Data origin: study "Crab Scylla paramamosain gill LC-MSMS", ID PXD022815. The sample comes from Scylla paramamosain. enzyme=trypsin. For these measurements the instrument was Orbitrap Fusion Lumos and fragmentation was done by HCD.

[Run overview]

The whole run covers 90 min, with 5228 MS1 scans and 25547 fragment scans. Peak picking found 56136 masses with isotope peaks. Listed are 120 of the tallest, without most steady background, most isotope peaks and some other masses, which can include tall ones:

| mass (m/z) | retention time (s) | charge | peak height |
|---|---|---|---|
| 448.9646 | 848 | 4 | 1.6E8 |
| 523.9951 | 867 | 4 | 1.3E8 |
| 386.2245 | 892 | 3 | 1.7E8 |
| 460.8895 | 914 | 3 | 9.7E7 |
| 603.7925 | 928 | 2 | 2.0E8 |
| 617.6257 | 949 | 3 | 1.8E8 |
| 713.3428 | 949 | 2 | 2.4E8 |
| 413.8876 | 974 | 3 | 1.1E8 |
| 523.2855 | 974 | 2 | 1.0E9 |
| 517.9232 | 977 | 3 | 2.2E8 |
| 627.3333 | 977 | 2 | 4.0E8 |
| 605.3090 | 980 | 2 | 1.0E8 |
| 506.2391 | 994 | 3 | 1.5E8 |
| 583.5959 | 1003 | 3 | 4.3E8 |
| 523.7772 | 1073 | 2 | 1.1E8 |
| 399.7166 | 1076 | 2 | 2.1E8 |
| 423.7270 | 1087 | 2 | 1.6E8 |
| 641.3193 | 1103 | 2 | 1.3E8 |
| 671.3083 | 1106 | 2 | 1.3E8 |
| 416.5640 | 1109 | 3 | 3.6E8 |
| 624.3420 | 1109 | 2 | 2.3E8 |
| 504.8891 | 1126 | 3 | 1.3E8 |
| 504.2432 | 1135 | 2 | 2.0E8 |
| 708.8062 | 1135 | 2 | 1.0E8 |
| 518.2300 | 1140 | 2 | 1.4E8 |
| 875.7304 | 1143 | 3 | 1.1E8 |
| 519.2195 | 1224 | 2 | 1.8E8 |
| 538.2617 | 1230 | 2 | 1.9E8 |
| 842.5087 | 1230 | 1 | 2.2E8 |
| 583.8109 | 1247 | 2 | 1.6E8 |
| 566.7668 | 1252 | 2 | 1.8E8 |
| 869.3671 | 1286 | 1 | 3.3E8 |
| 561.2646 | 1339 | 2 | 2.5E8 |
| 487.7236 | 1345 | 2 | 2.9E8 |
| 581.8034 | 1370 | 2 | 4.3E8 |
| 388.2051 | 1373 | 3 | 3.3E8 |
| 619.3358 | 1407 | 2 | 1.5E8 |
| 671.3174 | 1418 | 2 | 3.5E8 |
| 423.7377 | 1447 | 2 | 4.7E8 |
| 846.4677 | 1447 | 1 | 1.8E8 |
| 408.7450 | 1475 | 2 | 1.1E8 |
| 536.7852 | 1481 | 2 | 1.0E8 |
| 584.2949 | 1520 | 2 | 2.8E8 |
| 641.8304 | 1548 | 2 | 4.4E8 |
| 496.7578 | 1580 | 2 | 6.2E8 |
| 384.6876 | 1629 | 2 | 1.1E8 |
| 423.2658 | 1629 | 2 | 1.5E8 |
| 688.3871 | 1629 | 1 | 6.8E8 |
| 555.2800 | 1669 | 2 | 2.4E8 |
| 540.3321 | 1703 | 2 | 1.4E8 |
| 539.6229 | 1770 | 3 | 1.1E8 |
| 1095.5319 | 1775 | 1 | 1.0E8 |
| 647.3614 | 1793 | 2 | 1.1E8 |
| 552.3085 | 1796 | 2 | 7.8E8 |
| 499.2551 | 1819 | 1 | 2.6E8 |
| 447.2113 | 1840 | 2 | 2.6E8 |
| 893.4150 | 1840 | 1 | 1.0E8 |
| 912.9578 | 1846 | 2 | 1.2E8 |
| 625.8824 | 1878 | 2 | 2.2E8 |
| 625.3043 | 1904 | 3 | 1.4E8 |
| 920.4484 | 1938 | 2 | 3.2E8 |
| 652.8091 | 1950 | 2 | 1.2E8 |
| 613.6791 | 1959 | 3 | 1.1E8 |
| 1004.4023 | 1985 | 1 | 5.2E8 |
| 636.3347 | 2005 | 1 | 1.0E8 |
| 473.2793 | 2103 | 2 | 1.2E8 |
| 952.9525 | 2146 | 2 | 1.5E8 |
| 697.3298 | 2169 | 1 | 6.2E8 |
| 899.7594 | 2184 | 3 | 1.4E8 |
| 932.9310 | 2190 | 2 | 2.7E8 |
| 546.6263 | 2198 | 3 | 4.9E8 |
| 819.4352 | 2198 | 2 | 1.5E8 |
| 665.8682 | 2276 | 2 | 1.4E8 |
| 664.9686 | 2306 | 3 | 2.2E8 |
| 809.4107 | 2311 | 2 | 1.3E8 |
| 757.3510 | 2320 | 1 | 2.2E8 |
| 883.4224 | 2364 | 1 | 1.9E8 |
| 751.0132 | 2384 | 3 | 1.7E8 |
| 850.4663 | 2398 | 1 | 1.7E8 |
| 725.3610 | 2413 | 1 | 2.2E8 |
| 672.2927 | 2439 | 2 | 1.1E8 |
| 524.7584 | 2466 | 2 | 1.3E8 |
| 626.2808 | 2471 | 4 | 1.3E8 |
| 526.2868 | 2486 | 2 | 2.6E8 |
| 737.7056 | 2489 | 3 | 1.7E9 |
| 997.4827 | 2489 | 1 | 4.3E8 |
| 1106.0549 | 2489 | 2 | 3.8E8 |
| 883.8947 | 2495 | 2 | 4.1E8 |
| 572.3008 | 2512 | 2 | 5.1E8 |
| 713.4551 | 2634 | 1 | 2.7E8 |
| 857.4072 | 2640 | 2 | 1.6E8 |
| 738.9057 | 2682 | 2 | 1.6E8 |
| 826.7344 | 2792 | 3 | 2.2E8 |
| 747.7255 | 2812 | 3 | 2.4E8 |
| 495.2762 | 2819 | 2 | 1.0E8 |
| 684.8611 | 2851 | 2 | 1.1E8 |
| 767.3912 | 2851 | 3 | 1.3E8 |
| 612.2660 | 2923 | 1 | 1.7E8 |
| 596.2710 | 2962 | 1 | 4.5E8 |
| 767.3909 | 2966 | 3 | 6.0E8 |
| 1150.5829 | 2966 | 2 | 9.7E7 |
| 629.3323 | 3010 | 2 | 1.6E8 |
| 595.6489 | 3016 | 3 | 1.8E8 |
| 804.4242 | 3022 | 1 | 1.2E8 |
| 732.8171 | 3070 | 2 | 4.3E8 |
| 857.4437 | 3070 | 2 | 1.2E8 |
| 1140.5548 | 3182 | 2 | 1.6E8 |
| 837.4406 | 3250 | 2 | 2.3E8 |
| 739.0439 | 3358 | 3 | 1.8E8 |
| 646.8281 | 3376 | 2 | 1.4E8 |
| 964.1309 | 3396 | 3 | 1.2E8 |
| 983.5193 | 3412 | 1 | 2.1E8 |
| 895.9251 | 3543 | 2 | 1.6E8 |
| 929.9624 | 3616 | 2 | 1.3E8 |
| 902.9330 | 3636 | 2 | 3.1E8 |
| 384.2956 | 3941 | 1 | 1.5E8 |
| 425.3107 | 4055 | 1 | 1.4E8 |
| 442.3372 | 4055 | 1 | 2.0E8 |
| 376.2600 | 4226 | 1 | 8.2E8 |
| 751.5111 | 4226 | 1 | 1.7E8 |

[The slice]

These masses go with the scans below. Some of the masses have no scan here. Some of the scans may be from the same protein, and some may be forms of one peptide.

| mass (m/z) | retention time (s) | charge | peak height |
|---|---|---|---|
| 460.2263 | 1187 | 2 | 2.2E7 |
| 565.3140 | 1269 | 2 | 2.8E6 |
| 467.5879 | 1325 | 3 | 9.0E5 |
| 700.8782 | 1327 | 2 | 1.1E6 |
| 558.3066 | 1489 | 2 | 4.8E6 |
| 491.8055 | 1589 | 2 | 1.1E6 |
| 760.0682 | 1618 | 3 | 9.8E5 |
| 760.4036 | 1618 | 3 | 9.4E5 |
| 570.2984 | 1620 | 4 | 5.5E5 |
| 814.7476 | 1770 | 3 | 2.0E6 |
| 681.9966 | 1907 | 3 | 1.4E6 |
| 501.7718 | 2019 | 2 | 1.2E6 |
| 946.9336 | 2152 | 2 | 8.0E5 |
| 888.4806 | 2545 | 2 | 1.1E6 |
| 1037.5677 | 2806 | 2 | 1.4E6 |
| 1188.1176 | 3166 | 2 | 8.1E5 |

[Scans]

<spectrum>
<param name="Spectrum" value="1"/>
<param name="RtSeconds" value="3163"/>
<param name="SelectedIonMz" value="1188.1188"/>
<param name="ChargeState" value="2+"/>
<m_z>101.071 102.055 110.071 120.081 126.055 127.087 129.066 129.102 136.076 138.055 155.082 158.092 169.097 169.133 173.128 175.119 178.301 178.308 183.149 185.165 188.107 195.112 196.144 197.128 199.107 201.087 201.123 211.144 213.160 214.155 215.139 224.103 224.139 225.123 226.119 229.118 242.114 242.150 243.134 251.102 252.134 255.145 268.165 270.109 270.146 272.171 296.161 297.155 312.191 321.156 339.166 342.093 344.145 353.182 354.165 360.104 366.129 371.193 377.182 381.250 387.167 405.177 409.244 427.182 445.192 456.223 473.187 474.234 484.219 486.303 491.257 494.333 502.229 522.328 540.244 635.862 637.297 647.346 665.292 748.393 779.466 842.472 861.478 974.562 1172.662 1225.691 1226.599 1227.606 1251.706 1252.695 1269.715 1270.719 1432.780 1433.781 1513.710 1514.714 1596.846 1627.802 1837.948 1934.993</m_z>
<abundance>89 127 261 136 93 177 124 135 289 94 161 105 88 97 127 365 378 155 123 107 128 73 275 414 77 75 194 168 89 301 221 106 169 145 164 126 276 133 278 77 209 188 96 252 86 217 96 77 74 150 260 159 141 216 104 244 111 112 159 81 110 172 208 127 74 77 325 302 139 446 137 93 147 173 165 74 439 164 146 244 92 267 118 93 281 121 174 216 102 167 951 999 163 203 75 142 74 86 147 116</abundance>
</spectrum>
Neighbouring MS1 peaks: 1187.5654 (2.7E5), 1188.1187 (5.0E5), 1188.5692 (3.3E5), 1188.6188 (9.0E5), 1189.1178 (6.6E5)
Identified fragments:
175.119	y1 +R
491.257	y5
647.346	y7 +GV
748.393	y8 +T
861.478	y9 +I
974.562	y10 +L
1172.662	y12 +PT
1269.715	y13 +P
1432.780	y14 +Y
242.150	b2 +QI
371.193	b3 +E
158.092	y1-17
474.234	y5-17
1251.706	y13-18
1252.695	y13-17
224.139	b2-18
225.123	b2-17
353.182	b3-18
354.165	b3-17
101.071	a1
214.155	a2
224.103	internal-PGS-18
242.114	internal-PGS
252.134	internal-PPG
296.161	internal-PPT
312.191	internal-PTL
339.166	internal-PPGS
405.177	internal-PGSY
409.244	internal-PPTL
502.229	internal-PPGSY
522.328	internal-PPTLI
665.292	internal-PPGSYY
102.055	Imm-E
136.076	Imm-Y
1270.719	y13 13C
1433.781	y14 13C
Leading candidate: QIEAPPGSYYPPTLITGVGTASR
Confidence: 99%

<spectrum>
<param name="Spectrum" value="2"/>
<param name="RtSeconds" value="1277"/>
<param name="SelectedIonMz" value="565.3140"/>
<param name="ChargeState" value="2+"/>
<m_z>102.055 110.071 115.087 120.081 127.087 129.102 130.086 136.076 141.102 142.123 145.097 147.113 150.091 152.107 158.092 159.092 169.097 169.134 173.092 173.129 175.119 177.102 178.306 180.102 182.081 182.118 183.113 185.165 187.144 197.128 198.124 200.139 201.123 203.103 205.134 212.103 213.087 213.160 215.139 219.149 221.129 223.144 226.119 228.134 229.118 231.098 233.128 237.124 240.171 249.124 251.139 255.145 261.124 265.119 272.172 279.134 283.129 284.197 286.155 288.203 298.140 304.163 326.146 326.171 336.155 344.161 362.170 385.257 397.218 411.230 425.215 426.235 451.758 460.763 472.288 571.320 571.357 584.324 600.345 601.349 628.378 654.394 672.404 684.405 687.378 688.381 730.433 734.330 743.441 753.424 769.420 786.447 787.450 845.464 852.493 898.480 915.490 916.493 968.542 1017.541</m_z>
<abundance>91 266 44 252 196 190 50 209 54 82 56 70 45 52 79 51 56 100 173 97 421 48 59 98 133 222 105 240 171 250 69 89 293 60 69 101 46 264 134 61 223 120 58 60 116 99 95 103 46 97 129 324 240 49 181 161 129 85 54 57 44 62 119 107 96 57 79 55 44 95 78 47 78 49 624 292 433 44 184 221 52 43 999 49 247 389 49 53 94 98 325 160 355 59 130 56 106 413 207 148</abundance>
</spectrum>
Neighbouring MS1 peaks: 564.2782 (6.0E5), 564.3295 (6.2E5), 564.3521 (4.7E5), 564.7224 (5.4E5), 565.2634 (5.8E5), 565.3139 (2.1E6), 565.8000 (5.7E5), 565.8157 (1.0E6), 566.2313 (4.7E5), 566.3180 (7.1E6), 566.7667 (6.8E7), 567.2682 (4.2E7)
Identified fragments:
175.119	y1 +R
600.345	y5
687.378	y6 +S
786.447	y7 +V
915.490	y8 +E
215.139	b2 +LT
158.092	y1-17
769.420	y7-17
197.128	b2-18
326.171	b3-18
187.144	a2
102.055	Imm-E
Leading candidate: LTEVSPNLTR
Confidence: 98%

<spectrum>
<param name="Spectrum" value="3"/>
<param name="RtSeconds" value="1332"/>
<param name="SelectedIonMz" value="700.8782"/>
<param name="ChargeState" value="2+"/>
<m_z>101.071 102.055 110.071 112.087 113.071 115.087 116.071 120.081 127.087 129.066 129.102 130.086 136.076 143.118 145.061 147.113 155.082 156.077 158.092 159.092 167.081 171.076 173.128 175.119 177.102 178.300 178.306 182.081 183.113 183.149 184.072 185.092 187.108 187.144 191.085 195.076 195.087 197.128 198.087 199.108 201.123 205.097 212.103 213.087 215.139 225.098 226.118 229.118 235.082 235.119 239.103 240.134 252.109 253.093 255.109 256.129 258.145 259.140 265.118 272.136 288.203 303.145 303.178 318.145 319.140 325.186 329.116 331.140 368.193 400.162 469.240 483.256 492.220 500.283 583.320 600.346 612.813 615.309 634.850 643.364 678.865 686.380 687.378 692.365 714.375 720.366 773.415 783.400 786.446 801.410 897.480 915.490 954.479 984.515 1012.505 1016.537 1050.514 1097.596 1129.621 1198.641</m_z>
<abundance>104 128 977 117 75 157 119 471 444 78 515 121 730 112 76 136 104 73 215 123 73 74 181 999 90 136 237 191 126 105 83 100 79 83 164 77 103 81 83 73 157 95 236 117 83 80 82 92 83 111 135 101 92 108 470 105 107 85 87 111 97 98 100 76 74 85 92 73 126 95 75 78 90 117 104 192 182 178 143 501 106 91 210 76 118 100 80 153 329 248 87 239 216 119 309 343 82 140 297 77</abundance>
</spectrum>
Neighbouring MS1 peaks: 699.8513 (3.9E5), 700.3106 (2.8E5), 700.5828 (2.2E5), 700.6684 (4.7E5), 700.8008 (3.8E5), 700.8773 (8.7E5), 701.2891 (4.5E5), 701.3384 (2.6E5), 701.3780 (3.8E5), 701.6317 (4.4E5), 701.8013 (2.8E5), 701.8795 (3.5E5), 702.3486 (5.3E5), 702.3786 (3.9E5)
Relative to scan 2, the neutral mass is about 271.13 Da heavier. Shared peaks include that scan's y1, y5, y6, y7 and y8.
Identified fragments:
175.119	y1 +R
600.346	y5
687.378	y6 +S
786.446	y7 +V
915.490	y8 +E
1016.537	y9 +T
1129.621	y10 +L
643.364	y11^2 +R
272.136	b2 +DR
615.309	b5 +LTE
714.375	b6 +V
801.410	b7 +S
1012.505	b9 +PN
158.092	y1-17
259.140	y2-17
583.320	y5-17
897.480	y8-18
634.850	y11-17^2
255.109	b2-17
368.193	b3-17
469.240	b4-17
783.400	b7-18
686.380	a6
773.415	a7
984.515	a9
692.365	parent-17^2
325.186	internal-PNL
500.283	internal-RLTE
102.055	Imm-E
112.087	Imm-R-17
Leading candidate: DRLTEVSPNLTR
Confidence: 99%

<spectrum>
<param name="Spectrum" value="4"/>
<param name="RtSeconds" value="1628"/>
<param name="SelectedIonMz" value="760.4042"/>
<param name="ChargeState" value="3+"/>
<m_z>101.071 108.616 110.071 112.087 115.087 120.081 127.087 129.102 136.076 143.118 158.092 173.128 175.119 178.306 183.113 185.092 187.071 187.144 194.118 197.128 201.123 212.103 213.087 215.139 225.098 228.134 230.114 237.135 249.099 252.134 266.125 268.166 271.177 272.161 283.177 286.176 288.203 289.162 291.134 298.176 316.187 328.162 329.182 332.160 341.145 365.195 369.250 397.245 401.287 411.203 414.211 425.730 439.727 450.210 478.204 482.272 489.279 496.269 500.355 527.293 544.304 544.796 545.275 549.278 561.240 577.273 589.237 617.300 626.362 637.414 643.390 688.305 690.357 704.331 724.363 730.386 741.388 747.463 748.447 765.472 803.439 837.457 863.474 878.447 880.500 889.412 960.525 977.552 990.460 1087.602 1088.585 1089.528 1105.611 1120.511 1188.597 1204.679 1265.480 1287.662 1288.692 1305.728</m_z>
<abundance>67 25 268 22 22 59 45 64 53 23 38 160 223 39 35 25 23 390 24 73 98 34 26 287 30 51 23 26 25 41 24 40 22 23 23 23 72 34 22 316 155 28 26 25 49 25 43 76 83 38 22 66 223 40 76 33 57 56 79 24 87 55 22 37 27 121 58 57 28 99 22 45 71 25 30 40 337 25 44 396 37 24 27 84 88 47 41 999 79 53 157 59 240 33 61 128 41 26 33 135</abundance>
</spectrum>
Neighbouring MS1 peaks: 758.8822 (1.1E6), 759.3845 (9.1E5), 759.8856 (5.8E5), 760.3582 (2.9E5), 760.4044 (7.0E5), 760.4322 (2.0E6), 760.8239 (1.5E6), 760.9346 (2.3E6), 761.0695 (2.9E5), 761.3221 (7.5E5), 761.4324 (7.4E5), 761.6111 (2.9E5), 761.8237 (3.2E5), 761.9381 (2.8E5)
Identified fragments:
175.119	y1 +R
617.300	y6
704.331	y7 +S
889.412	y9 +GQ
990.460	y10 +T
1089.528	y11 +V
1188.597	y12 +V
1287.662	y13 +V
414.211	b3 +RQE
527.293	b4 +L
626.362	b5 +V
741.388	b6 +D
878.447	b7 +H
439.727	b7^2
496.269	b8^2 +L
158.092	y1-17
724.363	b6-17
101.071	Imm-Q
110.071	Imm-H
112.087	Imm-R-17
Leading candidate: RQELVDHLVVVTGQSGEQAGR at M+1
Confidence: 99%

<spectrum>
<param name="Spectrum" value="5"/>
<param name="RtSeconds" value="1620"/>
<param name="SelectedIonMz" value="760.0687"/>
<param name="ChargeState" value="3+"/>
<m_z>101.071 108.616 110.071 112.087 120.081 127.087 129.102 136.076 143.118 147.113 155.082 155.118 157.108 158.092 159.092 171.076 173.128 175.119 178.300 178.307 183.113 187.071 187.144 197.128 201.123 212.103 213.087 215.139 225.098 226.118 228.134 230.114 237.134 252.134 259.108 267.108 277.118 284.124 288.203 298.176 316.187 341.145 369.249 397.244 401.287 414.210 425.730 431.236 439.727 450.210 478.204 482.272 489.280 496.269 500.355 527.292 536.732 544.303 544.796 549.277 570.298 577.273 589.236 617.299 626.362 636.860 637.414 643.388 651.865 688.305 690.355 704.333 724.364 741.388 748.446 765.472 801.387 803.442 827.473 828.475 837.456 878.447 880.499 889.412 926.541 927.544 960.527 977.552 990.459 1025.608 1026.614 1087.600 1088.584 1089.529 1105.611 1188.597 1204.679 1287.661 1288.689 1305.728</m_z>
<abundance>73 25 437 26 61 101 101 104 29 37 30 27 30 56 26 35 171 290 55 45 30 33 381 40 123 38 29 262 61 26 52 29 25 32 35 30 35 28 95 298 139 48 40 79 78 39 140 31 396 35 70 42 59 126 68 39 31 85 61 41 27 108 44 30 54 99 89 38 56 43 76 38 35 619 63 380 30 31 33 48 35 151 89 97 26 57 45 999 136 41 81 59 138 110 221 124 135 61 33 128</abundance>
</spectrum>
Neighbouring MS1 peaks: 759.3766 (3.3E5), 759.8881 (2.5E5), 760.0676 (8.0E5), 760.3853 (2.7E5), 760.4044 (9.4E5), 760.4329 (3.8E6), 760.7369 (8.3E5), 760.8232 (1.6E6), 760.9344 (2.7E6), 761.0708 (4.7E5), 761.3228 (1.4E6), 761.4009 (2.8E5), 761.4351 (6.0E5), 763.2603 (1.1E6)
Identified fragments:
175.119	y1 +R
431.236	y4 +QAG
617.299	y6 +GE
704.333	y7 +S
889.412	y9 +GQ
990.459	y10 +T
1089.529	y11 +V
1188.597	y12 +V
1287.661	y13 +V
414.210	b3 +RQE
527.292	b4 +L
626.362	b5 +V
741.388	b6 +D
878.447	b7 +H
439.727	b7^2
496.269	b8^2 +L
157.108	y1-18
158.092	y1-17
724.364	b6-17
101.071	Imm-Q
110.071	Imm-H
112.087	Imm-R-17
Leading candidate: RQELVDHLVVVTGQSGEQAGR
Confidence: 99%

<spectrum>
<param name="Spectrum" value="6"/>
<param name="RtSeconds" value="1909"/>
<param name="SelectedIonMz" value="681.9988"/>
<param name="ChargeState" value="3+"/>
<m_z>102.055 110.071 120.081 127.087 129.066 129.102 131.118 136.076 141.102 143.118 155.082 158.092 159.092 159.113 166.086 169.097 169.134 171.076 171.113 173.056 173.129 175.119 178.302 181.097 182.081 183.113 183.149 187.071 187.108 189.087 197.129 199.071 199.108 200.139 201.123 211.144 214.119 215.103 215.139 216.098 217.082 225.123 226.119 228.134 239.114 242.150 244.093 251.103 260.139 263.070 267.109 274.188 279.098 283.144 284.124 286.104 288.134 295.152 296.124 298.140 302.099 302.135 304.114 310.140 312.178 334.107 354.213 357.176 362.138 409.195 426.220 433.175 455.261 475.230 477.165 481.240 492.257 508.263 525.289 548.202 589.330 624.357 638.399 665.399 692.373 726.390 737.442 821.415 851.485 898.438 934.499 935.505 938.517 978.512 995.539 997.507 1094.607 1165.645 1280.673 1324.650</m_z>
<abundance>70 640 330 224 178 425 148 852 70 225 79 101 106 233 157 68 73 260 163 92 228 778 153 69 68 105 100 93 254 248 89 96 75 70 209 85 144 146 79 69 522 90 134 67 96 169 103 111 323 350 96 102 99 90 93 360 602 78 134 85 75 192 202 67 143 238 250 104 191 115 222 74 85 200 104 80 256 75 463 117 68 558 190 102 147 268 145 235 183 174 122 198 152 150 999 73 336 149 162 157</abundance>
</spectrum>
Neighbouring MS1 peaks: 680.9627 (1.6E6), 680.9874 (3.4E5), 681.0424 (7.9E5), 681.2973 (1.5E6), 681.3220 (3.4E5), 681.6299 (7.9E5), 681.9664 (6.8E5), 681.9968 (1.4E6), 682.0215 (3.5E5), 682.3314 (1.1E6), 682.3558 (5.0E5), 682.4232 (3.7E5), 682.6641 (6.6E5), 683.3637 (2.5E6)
Identified fragments:
175.119	y1 +R
312.178	y2 +H
426.220	y3 +N
525.289	y4 +V
624.357	y5 +V
737.442	y6 +I
851.485	y7 +N
938.517	y8 +S
995.539	y9 +G
1094.607	y10 +V
1165.645	y11 +A
1280.673	y12 +D
217.082	b2 +TD
304.114	b3 +S
158.092	y1-17
295.152	y2-17
409.195	y3-17
508.263	y4-17
978.512	y9-17
199.071	b2-18
286.104	b3-18
189.087	a2
228.134	internal-AVG
284.124	internal-DSV-18
302.135	internal-DSV
334.107	internal-M[Oxidation]DA
362.138	internal-DVM[Oxidation]
433.175	internal-VM[Oxidation]DA
477.165	internal-DVM[Oxidation]D
110.071	Imm-H
Leading candidate: TDSVDVM[Oxidation]DAVGSNIVVNHR
Confidence: 99%

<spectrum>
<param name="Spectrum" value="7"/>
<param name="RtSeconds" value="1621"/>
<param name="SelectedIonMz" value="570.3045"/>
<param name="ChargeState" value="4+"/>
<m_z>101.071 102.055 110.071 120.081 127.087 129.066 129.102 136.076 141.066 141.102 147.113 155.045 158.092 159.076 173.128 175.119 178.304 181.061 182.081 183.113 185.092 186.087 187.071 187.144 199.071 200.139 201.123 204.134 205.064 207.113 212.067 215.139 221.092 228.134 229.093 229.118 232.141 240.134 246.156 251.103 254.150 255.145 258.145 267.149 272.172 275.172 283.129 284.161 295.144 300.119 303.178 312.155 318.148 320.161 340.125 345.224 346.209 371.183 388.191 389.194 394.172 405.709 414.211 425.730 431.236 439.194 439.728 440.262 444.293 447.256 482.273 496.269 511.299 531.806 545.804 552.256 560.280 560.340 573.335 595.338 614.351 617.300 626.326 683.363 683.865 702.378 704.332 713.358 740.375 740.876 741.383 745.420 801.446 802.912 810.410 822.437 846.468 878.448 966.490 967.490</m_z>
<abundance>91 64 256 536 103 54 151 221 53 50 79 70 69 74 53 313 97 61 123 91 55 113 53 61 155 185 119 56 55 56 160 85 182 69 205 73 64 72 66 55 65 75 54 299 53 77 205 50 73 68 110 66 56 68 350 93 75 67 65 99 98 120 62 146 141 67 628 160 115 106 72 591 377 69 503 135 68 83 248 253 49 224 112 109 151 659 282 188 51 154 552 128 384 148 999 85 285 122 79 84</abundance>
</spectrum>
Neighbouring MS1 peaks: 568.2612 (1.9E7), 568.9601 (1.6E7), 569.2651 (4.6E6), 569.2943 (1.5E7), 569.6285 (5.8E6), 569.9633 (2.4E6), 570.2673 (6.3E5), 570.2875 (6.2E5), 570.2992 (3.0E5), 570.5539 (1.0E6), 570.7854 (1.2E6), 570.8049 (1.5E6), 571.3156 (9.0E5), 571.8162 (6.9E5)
Same neutral mass as scan 5, at another charge and at about the same time. The peaks in common include that scan's b6, b7, b7^2, b8^2, y1, y4, y6 and y7.
Identified fragments:
175.119	y1 +R
232.141	y2 +G
303.178	y3 +A
431.236	y4 +Q
560.280	y5 +E
617.300	y6 +G
704.332	y7 +S
414.211	b3 +RQE
741.383	b6 +LVD
878.448	b7 +H
439.728	b7^2
496.269	b8^2 +L
545.804	b9^2 +V
595.338	b10^2 +V
158.092	y1-17
255.145	b4-18^2
240.134	internal-VTG-18
258.145	internal-VTG
101.071	Imm-Q
102.055	Imm-E
110.071	Imm-H
Leading candidate: RQELVDHLVVVTGQSGEQAGR
Confidence: 99%

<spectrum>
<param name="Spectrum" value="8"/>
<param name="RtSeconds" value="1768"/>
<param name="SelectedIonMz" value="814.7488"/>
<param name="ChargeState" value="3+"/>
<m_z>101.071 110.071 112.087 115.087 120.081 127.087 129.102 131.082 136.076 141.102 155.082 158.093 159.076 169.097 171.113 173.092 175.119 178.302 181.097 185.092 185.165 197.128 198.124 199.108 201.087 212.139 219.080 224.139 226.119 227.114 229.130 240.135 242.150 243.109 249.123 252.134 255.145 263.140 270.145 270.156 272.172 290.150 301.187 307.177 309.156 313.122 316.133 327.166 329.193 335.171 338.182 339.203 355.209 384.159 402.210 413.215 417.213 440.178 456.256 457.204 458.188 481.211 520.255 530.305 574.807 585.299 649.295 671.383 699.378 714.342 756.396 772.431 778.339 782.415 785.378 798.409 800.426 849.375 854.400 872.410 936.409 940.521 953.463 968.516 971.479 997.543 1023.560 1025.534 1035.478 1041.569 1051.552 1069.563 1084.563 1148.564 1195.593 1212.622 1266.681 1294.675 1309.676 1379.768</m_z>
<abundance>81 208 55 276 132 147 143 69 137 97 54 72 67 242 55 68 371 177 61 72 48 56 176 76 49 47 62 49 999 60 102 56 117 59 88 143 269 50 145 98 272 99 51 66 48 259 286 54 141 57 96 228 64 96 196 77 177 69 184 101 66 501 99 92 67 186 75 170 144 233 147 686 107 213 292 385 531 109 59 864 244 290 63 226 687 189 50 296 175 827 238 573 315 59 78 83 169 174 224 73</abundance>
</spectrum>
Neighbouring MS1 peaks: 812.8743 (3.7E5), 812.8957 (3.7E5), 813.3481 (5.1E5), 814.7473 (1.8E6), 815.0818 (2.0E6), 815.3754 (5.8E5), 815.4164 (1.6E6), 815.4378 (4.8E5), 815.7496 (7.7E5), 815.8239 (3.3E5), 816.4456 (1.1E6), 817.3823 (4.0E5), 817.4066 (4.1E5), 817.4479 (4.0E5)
Identified fragments:
175.119	y1 +R
272.172	y2 +P
520.255	y4 +TM[Oxidation]
649.295	y5 +E
778.339	y6 +E
849.375	y7 +A
936.409	y8 +S
1035.478	y9 +V
1148.564	y10 +I
159.076	b2 +SA
402.210	b4 +SR
699.378	b7 +PSI
800.426	b8 +T
968.516	b10 +PA
1069.563	b11 +T
1294.675	b13 +PQ
158.093	y1-17
255.145	y2-17
355.209	y3-64
456.256	y4-64
585.299	y5-64
714.342	y6-64
785.378	y7-64
872.410	y8-64
971.479	y9-64
1084.563	y10-64
1212.622	y11-64
1309.676	y12-64
782.415	b8-18
1051.552	b11-18
574.807	b12-18^2
131.082	a2
671.383	a7
772.431	a8
940.521	a10
1041.569	a11
1266.681	a13
252.134	internal-TPA-18
270.145	internal-TPA
309.156	internal-TPQ-18
327.166	internal-TPQ
339.203	internal-PQI
101.071	Imm-Q
112.087	Imm-R-17
Leading candidate: SASRPSITPATPQIVSAEETM[Oxidation]PR
Confidence: 99%

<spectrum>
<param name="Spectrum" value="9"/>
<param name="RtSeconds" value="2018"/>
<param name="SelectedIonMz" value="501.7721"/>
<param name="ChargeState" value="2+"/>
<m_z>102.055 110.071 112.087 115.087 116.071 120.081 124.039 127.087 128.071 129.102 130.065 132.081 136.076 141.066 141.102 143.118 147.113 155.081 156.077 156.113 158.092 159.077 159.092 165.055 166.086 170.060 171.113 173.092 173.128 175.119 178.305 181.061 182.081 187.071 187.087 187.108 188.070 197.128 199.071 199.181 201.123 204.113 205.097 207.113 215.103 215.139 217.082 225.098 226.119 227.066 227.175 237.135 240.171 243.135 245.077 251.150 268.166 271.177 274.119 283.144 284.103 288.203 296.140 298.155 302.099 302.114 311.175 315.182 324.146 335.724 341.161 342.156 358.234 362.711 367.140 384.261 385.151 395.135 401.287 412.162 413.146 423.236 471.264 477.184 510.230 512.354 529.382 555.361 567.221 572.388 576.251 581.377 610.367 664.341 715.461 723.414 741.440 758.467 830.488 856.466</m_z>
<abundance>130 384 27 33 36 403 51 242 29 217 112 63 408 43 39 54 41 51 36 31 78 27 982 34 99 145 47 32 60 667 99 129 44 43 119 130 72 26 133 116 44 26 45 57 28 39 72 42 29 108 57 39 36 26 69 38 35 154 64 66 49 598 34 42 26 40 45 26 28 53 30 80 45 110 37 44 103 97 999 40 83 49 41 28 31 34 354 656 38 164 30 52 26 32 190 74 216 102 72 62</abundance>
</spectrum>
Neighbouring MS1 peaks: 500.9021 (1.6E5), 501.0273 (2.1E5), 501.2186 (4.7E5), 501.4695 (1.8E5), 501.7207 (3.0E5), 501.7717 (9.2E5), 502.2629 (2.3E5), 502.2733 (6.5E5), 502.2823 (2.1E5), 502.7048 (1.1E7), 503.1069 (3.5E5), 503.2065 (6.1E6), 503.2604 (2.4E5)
Identified fragments:
175.119	y1 +R
288.203	y2 +I
401.287	y3 +I
572.388	y4 +K[Carbamyl]
758.467	y5 +W
245.077	b2 +ED
158.092	y1-17
271.177	y2-17
384.261	y3-17
555.361	y4-17
741.440	y5-17
856.466	y6-17
227.066	b2-18
413.146	b3-18
102.055	a1
217.082	a2
199.181	internal-II-28
227.175	internal-II
274.119	internal-DW-28
302.114	internal-DW
112.087	Imm-R-17
159.092	Imm-W
Leading candidate: EDWK[Carbamyl]IIR
Confidence: 90%

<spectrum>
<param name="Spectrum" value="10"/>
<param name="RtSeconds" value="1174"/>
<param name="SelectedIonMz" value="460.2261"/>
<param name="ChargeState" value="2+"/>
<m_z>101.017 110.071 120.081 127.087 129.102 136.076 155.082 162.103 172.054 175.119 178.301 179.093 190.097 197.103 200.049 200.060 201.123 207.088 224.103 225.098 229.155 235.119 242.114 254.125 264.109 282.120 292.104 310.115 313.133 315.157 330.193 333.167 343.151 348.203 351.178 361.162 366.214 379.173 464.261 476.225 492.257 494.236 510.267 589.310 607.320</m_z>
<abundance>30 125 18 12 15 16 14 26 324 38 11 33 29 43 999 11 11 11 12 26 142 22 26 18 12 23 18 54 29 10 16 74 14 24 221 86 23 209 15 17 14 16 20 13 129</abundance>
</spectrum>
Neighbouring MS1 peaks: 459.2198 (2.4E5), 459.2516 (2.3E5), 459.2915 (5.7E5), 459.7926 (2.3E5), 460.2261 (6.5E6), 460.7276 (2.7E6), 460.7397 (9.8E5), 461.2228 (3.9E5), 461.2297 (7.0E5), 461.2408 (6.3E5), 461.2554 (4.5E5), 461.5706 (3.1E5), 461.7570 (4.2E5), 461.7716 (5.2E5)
Identified fragments: none made
Leading candidate: none found

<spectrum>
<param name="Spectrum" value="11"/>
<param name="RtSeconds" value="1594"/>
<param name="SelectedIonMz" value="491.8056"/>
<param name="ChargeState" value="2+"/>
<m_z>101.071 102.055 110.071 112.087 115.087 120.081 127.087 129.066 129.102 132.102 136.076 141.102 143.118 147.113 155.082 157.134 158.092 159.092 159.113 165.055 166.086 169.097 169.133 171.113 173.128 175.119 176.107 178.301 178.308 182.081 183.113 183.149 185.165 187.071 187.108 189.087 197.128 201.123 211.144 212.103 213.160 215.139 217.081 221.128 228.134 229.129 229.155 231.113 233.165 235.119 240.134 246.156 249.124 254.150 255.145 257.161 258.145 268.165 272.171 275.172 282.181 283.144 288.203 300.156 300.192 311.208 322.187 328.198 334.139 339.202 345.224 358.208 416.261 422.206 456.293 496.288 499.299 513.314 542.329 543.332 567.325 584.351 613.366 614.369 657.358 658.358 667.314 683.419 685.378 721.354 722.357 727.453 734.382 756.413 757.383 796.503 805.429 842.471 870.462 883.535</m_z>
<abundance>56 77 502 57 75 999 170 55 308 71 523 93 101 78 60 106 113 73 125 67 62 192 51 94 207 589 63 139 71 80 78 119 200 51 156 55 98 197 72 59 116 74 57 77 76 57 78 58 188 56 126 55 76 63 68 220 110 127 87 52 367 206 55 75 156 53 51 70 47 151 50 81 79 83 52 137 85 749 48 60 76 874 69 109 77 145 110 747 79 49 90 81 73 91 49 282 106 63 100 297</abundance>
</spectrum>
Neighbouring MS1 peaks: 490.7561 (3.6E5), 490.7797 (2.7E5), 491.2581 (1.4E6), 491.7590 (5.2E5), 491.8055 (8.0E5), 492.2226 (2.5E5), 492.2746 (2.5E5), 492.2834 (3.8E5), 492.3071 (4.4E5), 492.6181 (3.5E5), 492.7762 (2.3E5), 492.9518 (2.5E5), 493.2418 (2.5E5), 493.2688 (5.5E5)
Identified fragments:
175.119	y1 +R
246.156	y2 +A
345.224	y3 +V
416.261	y4 +A
513.314	y5 +P
257.161	y5^2
584.351	y6 +A
683.419	y7 +V
796.503	y8 +L
883.535	y9 +S
187.108	b2 +VS
300.192	b3 +L
158.092	y1-17
229.129	y2-17
328.198	y3-17
496.288	y5-17
567.325	y6-17
169.097	b2-18
282.181	b3-18
159.113	a2
240.134	internal-APA
268.165	internal-VAP
339.202	internal-VAPA
112.087	Imm-R-17
Leading candidate: VSLVAPAVAR
Confidence: 99%

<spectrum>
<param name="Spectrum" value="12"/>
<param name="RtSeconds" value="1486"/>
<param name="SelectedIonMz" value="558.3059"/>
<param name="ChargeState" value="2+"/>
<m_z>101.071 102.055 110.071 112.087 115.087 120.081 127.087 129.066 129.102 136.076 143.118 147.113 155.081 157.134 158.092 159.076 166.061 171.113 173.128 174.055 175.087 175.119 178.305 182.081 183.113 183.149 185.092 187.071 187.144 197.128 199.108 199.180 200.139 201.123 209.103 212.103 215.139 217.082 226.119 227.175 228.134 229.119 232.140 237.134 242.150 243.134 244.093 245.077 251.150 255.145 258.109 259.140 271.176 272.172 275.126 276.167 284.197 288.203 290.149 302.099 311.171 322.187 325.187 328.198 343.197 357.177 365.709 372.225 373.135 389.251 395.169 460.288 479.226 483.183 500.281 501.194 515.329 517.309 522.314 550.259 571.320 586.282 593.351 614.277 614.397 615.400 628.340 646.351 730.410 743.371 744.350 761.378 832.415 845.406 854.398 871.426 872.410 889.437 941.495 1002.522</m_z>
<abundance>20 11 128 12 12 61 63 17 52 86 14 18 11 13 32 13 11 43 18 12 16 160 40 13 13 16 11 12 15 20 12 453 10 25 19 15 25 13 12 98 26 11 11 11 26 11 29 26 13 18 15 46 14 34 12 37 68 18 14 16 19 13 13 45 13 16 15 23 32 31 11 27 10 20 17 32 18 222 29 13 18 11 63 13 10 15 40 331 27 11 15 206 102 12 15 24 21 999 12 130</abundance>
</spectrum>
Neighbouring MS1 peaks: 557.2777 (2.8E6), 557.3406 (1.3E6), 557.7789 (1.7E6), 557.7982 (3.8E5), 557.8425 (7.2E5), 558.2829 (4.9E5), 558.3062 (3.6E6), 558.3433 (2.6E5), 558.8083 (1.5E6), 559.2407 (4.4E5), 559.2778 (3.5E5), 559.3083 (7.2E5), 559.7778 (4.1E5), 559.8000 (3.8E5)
Identified fragments:
175.119	y1 +R
276.167	y2 +T
389.251	y3 +I
460.288	y4 +A
517.309	y5 +G
646.351	y6 +E
761.378	y7 +D
832.415	y8 +A
889.437	y9 +G
1002.522	y10 +L
227.175	b2 +LL
284.197	b3 +G
941.495	b10
158.092	y1-17
259.140	y2-17
372.225	y3-17
500.281	y5-17
628.340	y6-18
743.371	y7-18
744.350	y7-17
871.426	y9-18
872.410	y9-17
199.180	a2
101.071	internal-GA-28
129.066	internal-GA
143.118	internal-LG-28
159.076	internal-AD-28
171.113	internal-LG
187.071	internal-AD
187.144	internal-IT-28
197.128	internal-IT-18
215.139	internal-IT
217.082	internal-DE-28
242.150	internal-LGA
244.093	internal-GAD
245.077	internal-DE
258.109	internal-EGA
302.099	internal-DEG
343.197	internal-GAIT
357.177	internal-LGAD
373.135	internal-GADE
102.055	Imm-E
112.087	Imm-R-17
Leading candidate: LLGADEGAITR
Confidence: 99%

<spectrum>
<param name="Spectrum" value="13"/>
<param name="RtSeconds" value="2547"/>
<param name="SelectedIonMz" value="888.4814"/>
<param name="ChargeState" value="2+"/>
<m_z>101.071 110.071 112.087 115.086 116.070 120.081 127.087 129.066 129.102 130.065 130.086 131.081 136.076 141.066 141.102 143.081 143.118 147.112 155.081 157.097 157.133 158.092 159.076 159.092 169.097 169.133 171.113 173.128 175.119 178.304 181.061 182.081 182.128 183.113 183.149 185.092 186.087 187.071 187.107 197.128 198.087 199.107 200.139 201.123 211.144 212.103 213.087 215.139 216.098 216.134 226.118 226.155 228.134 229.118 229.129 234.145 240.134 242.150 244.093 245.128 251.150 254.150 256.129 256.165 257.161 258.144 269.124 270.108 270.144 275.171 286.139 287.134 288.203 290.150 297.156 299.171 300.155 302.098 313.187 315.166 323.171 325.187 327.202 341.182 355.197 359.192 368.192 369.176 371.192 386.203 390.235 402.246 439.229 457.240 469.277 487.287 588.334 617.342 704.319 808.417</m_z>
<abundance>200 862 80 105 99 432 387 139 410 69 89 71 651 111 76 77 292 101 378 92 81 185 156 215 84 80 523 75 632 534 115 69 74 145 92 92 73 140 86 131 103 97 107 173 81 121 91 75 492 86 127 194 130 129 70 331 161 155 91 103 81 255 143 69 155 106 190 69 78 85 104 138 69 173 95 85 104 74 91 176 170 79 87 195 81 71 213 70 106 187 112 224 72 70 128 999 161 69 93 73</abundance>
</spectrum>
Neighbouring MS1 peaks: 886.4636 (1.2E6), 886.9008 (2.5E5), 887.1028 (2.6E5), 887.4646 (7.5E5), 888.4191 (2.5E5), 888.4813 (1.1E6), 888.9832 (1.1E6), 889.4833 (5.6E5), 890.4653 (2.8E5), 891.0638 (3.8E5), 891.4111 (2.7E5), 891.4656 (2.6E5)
Identified fragments:
147.112	y1 +K
234.145	y2 +S
390.235	y4 +GV
487.287	y5 +P
588.334	y6 +T
808.417	y8 +GY
171.113	b2 +VA
258.144	b3 +S
386.203	b4 +Q
129.102	y1-18
130.086	y1-17
216.134	y2-18
469.277	y5-18
240.134	b3-18
368.192	b4-18
369.176	b4-17
143.118	a2
242.150	internal-VAA
254.150	internal-PGV
256.129	internal-TPG
256.165	internal-AAL
269.124	internal-ASQ-18
286.139	internal-DLG
287.134	internal-ASQ
297.156	internal-SQV-18
299.171	internal-QVA
300.155	internal-ALD
315.166	internal-SQV
341.182	internal-PGVS
355.197	internal-TPGV
371.192	internal-AALD
101.071	Imm-Q
136.076	Imm-Y
Leading candidate: VASQVAALDLGYTPGVSK
Confidence: 95%

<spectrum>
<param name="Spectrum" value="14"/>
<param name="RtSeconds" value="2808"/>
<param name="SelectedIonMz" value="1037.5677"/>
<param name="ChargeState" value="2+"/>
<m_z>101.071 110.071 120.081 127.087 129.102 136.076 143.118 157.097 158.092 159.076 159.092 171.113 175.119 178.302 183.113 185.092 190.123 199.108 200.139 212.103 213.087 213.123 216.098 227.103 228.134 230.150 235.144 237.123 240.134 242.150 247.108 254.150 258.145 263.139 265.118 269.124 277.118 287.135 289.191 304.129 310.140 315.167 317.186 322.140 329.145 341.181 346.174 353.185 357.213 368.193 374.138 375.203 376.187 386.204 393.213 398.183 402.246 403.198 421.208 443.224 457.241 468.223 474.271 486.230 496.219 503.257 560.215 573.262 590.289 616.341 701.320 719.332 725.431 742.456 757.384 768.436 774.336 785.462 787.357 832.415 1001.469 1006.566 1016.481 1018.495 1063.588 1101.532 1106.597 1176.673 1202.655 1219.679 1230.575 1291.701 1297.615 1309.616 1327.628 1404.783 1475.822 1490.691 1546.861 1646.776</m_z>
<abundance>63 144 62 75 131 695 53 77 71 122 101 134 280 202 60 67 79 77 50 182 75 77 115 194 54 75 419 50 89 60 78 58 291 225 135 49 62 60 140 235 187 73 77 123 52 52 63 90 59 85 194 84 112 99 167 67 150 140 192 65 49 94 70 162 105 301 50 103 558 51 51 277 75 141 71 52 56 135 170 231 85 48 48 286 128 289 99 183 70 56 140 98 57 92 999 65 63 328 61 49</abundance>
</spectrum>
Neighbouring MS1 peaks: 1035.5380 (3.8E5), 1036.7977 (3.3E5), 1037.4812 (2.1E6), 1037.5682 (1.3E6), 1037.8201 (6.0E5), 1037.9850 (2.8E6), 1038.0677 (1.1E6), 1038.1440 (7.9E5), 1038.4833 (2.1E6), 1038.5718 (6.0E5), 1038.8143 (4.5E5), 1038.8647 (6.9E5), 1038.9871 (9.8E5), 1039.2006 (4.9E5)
Identified fragments: none made
Leading candidate: none found

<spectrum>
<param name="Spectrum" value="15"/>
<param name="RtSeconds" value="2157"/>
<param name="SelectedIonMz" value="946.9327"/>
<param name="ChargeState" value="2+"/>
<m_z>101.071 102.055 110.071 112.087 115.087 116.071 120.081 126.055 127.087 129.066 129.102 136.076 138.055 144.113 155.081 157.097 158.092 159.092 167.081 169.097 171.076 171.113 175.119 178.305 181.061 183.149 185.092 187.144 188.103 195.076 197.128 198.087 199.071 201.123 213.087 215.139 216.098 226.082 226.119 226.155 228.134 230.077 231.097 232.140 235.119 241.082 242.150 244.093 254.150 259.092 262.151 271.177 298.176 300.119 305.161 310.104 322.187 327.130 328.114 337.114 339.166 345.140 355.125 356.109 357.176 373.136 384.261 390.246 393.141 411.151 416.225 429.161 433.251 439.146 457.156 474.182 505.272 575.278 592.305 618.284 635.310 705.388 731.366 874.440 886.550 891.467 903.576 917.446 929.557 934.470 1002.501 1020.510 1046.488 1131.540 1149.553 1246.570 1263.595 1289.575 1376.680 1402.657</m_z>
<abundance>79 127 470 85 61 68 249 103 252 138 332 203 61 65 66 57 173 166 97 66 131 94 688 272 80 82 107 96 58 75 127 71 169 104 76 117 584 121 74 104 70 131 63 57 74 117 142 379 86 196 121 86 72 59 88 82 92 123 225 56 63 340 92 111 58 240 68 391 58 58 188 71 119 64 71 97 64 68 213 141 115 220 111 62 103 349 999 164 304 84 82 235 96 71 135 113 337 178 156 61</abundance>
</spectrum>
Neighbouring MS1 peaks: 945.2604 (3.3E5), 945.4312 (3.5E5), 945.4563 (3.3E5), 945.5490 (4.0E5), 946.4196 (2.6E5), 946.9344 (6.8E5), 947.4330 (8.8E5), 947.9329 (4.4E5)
Identified fragments: none made
Leading candidate: unknown

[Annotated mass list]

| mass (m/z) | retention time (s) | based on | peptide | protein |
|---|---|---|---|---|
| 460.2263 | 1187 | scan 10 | unknown | - |
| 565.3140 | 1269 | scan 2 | LTEVSPNLTR | NADH-ubiquinone oxidoreductase 75 kDa subunit, mitochondrial (A0AAW0UQ39) |
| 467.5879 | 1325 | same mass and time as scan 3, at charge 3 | DRLTEVSPNLTR | NADH-ubiquinone oxidoreductase 75 kDa subunit, mitochondrial (A0AAW0UQ39) |
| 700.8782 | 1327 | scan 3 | DRLTEVSPNLTR | NADH-ubiquinone oxidoreductase 75 kDa subunit, mitochondrial (A0AAW0UQ39) |
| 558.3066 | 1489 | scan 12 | LLGADEGAITR | NADH-ubiquinone oxidoreductase 75 kDa subunit, mitochondrial (A0AAW0UQ39) |
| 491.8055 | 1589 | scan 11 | VSLVAPAVAR | Aldehyde dehydrogenase domain-containing protein (A0AAW0UPN6) |
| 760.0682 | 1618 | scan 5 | RQELVDHLVVVTGQSGEQAGR | Aldehyde dehydrogenase domain-containing protein (A0AAW0UPN6) |
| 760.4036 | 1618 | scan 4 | RQELVDHLVVVTGQSGEQAGR at M+1 | Aldehyde dehydrogenase domain-containing protein (A0AAW0UPN6) |
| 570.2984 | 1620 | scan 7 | RQELVDHLVVVTGQSGEQAGR | Aldehyde dehydrogenase domain-containing protein (A0AAW0UPN6) |
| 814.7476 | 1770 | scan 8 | SASRPSITPATPQIVSAEETM[Oxidation]PR | Aldehyde dehydrogenase domain-containing protein (A0AAW0UPN6) |
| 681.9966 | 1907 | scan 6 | TDSVDVM[Oxidation]DAVGSNIVVNHR | NADH-ubiquinone oxidoreductase 75 kDa subunit, mitochondrial (A0AAW0UQ39) |
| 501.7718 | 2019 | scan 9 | EDWK[Carbamyl]IIR | NADH-ubiquinone oxidoreductase 75 kDa subunit, mitochondrial (A0AAW0UQ39) |
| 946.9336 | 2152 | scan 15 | unknown | - |
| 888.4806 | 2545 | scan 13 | VASQVAALDLGYTPGVSK | NADH-ubiquinone oxidoreductase 75 kDa subunit, mitochondrial (A0AAW0UQ39) |
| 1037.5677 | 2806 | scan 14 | unknown | - |
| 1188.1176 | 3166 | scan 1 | QIEAPPGSYYPPTLITGVGTASR | Aldehyde dehydrogenase domain-containing protein (A0AAW0UPN6) |

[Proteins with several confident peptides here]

- Scans 1, 4, 5, 7, 8 and 11: 4 peptides of Aldehyde dehydrogenase domain-containing protein (O3P69_002719, A0AAW0UPN6). These scans cover residues 377-399, 516-538, 618-638 and 694-703 of its 823 residues.
- Scans 2, 3, 6, 9, 12 and 13: 6 peptides of NADH-ubiquinone oxidoreductase 75 kDa subunit, mitochondrial (O3P69_002825, A0AAW0UQ39). These scans cover residues 241-259, 511-528, 539-549, 610-616 and 636-647 of its 717 residues.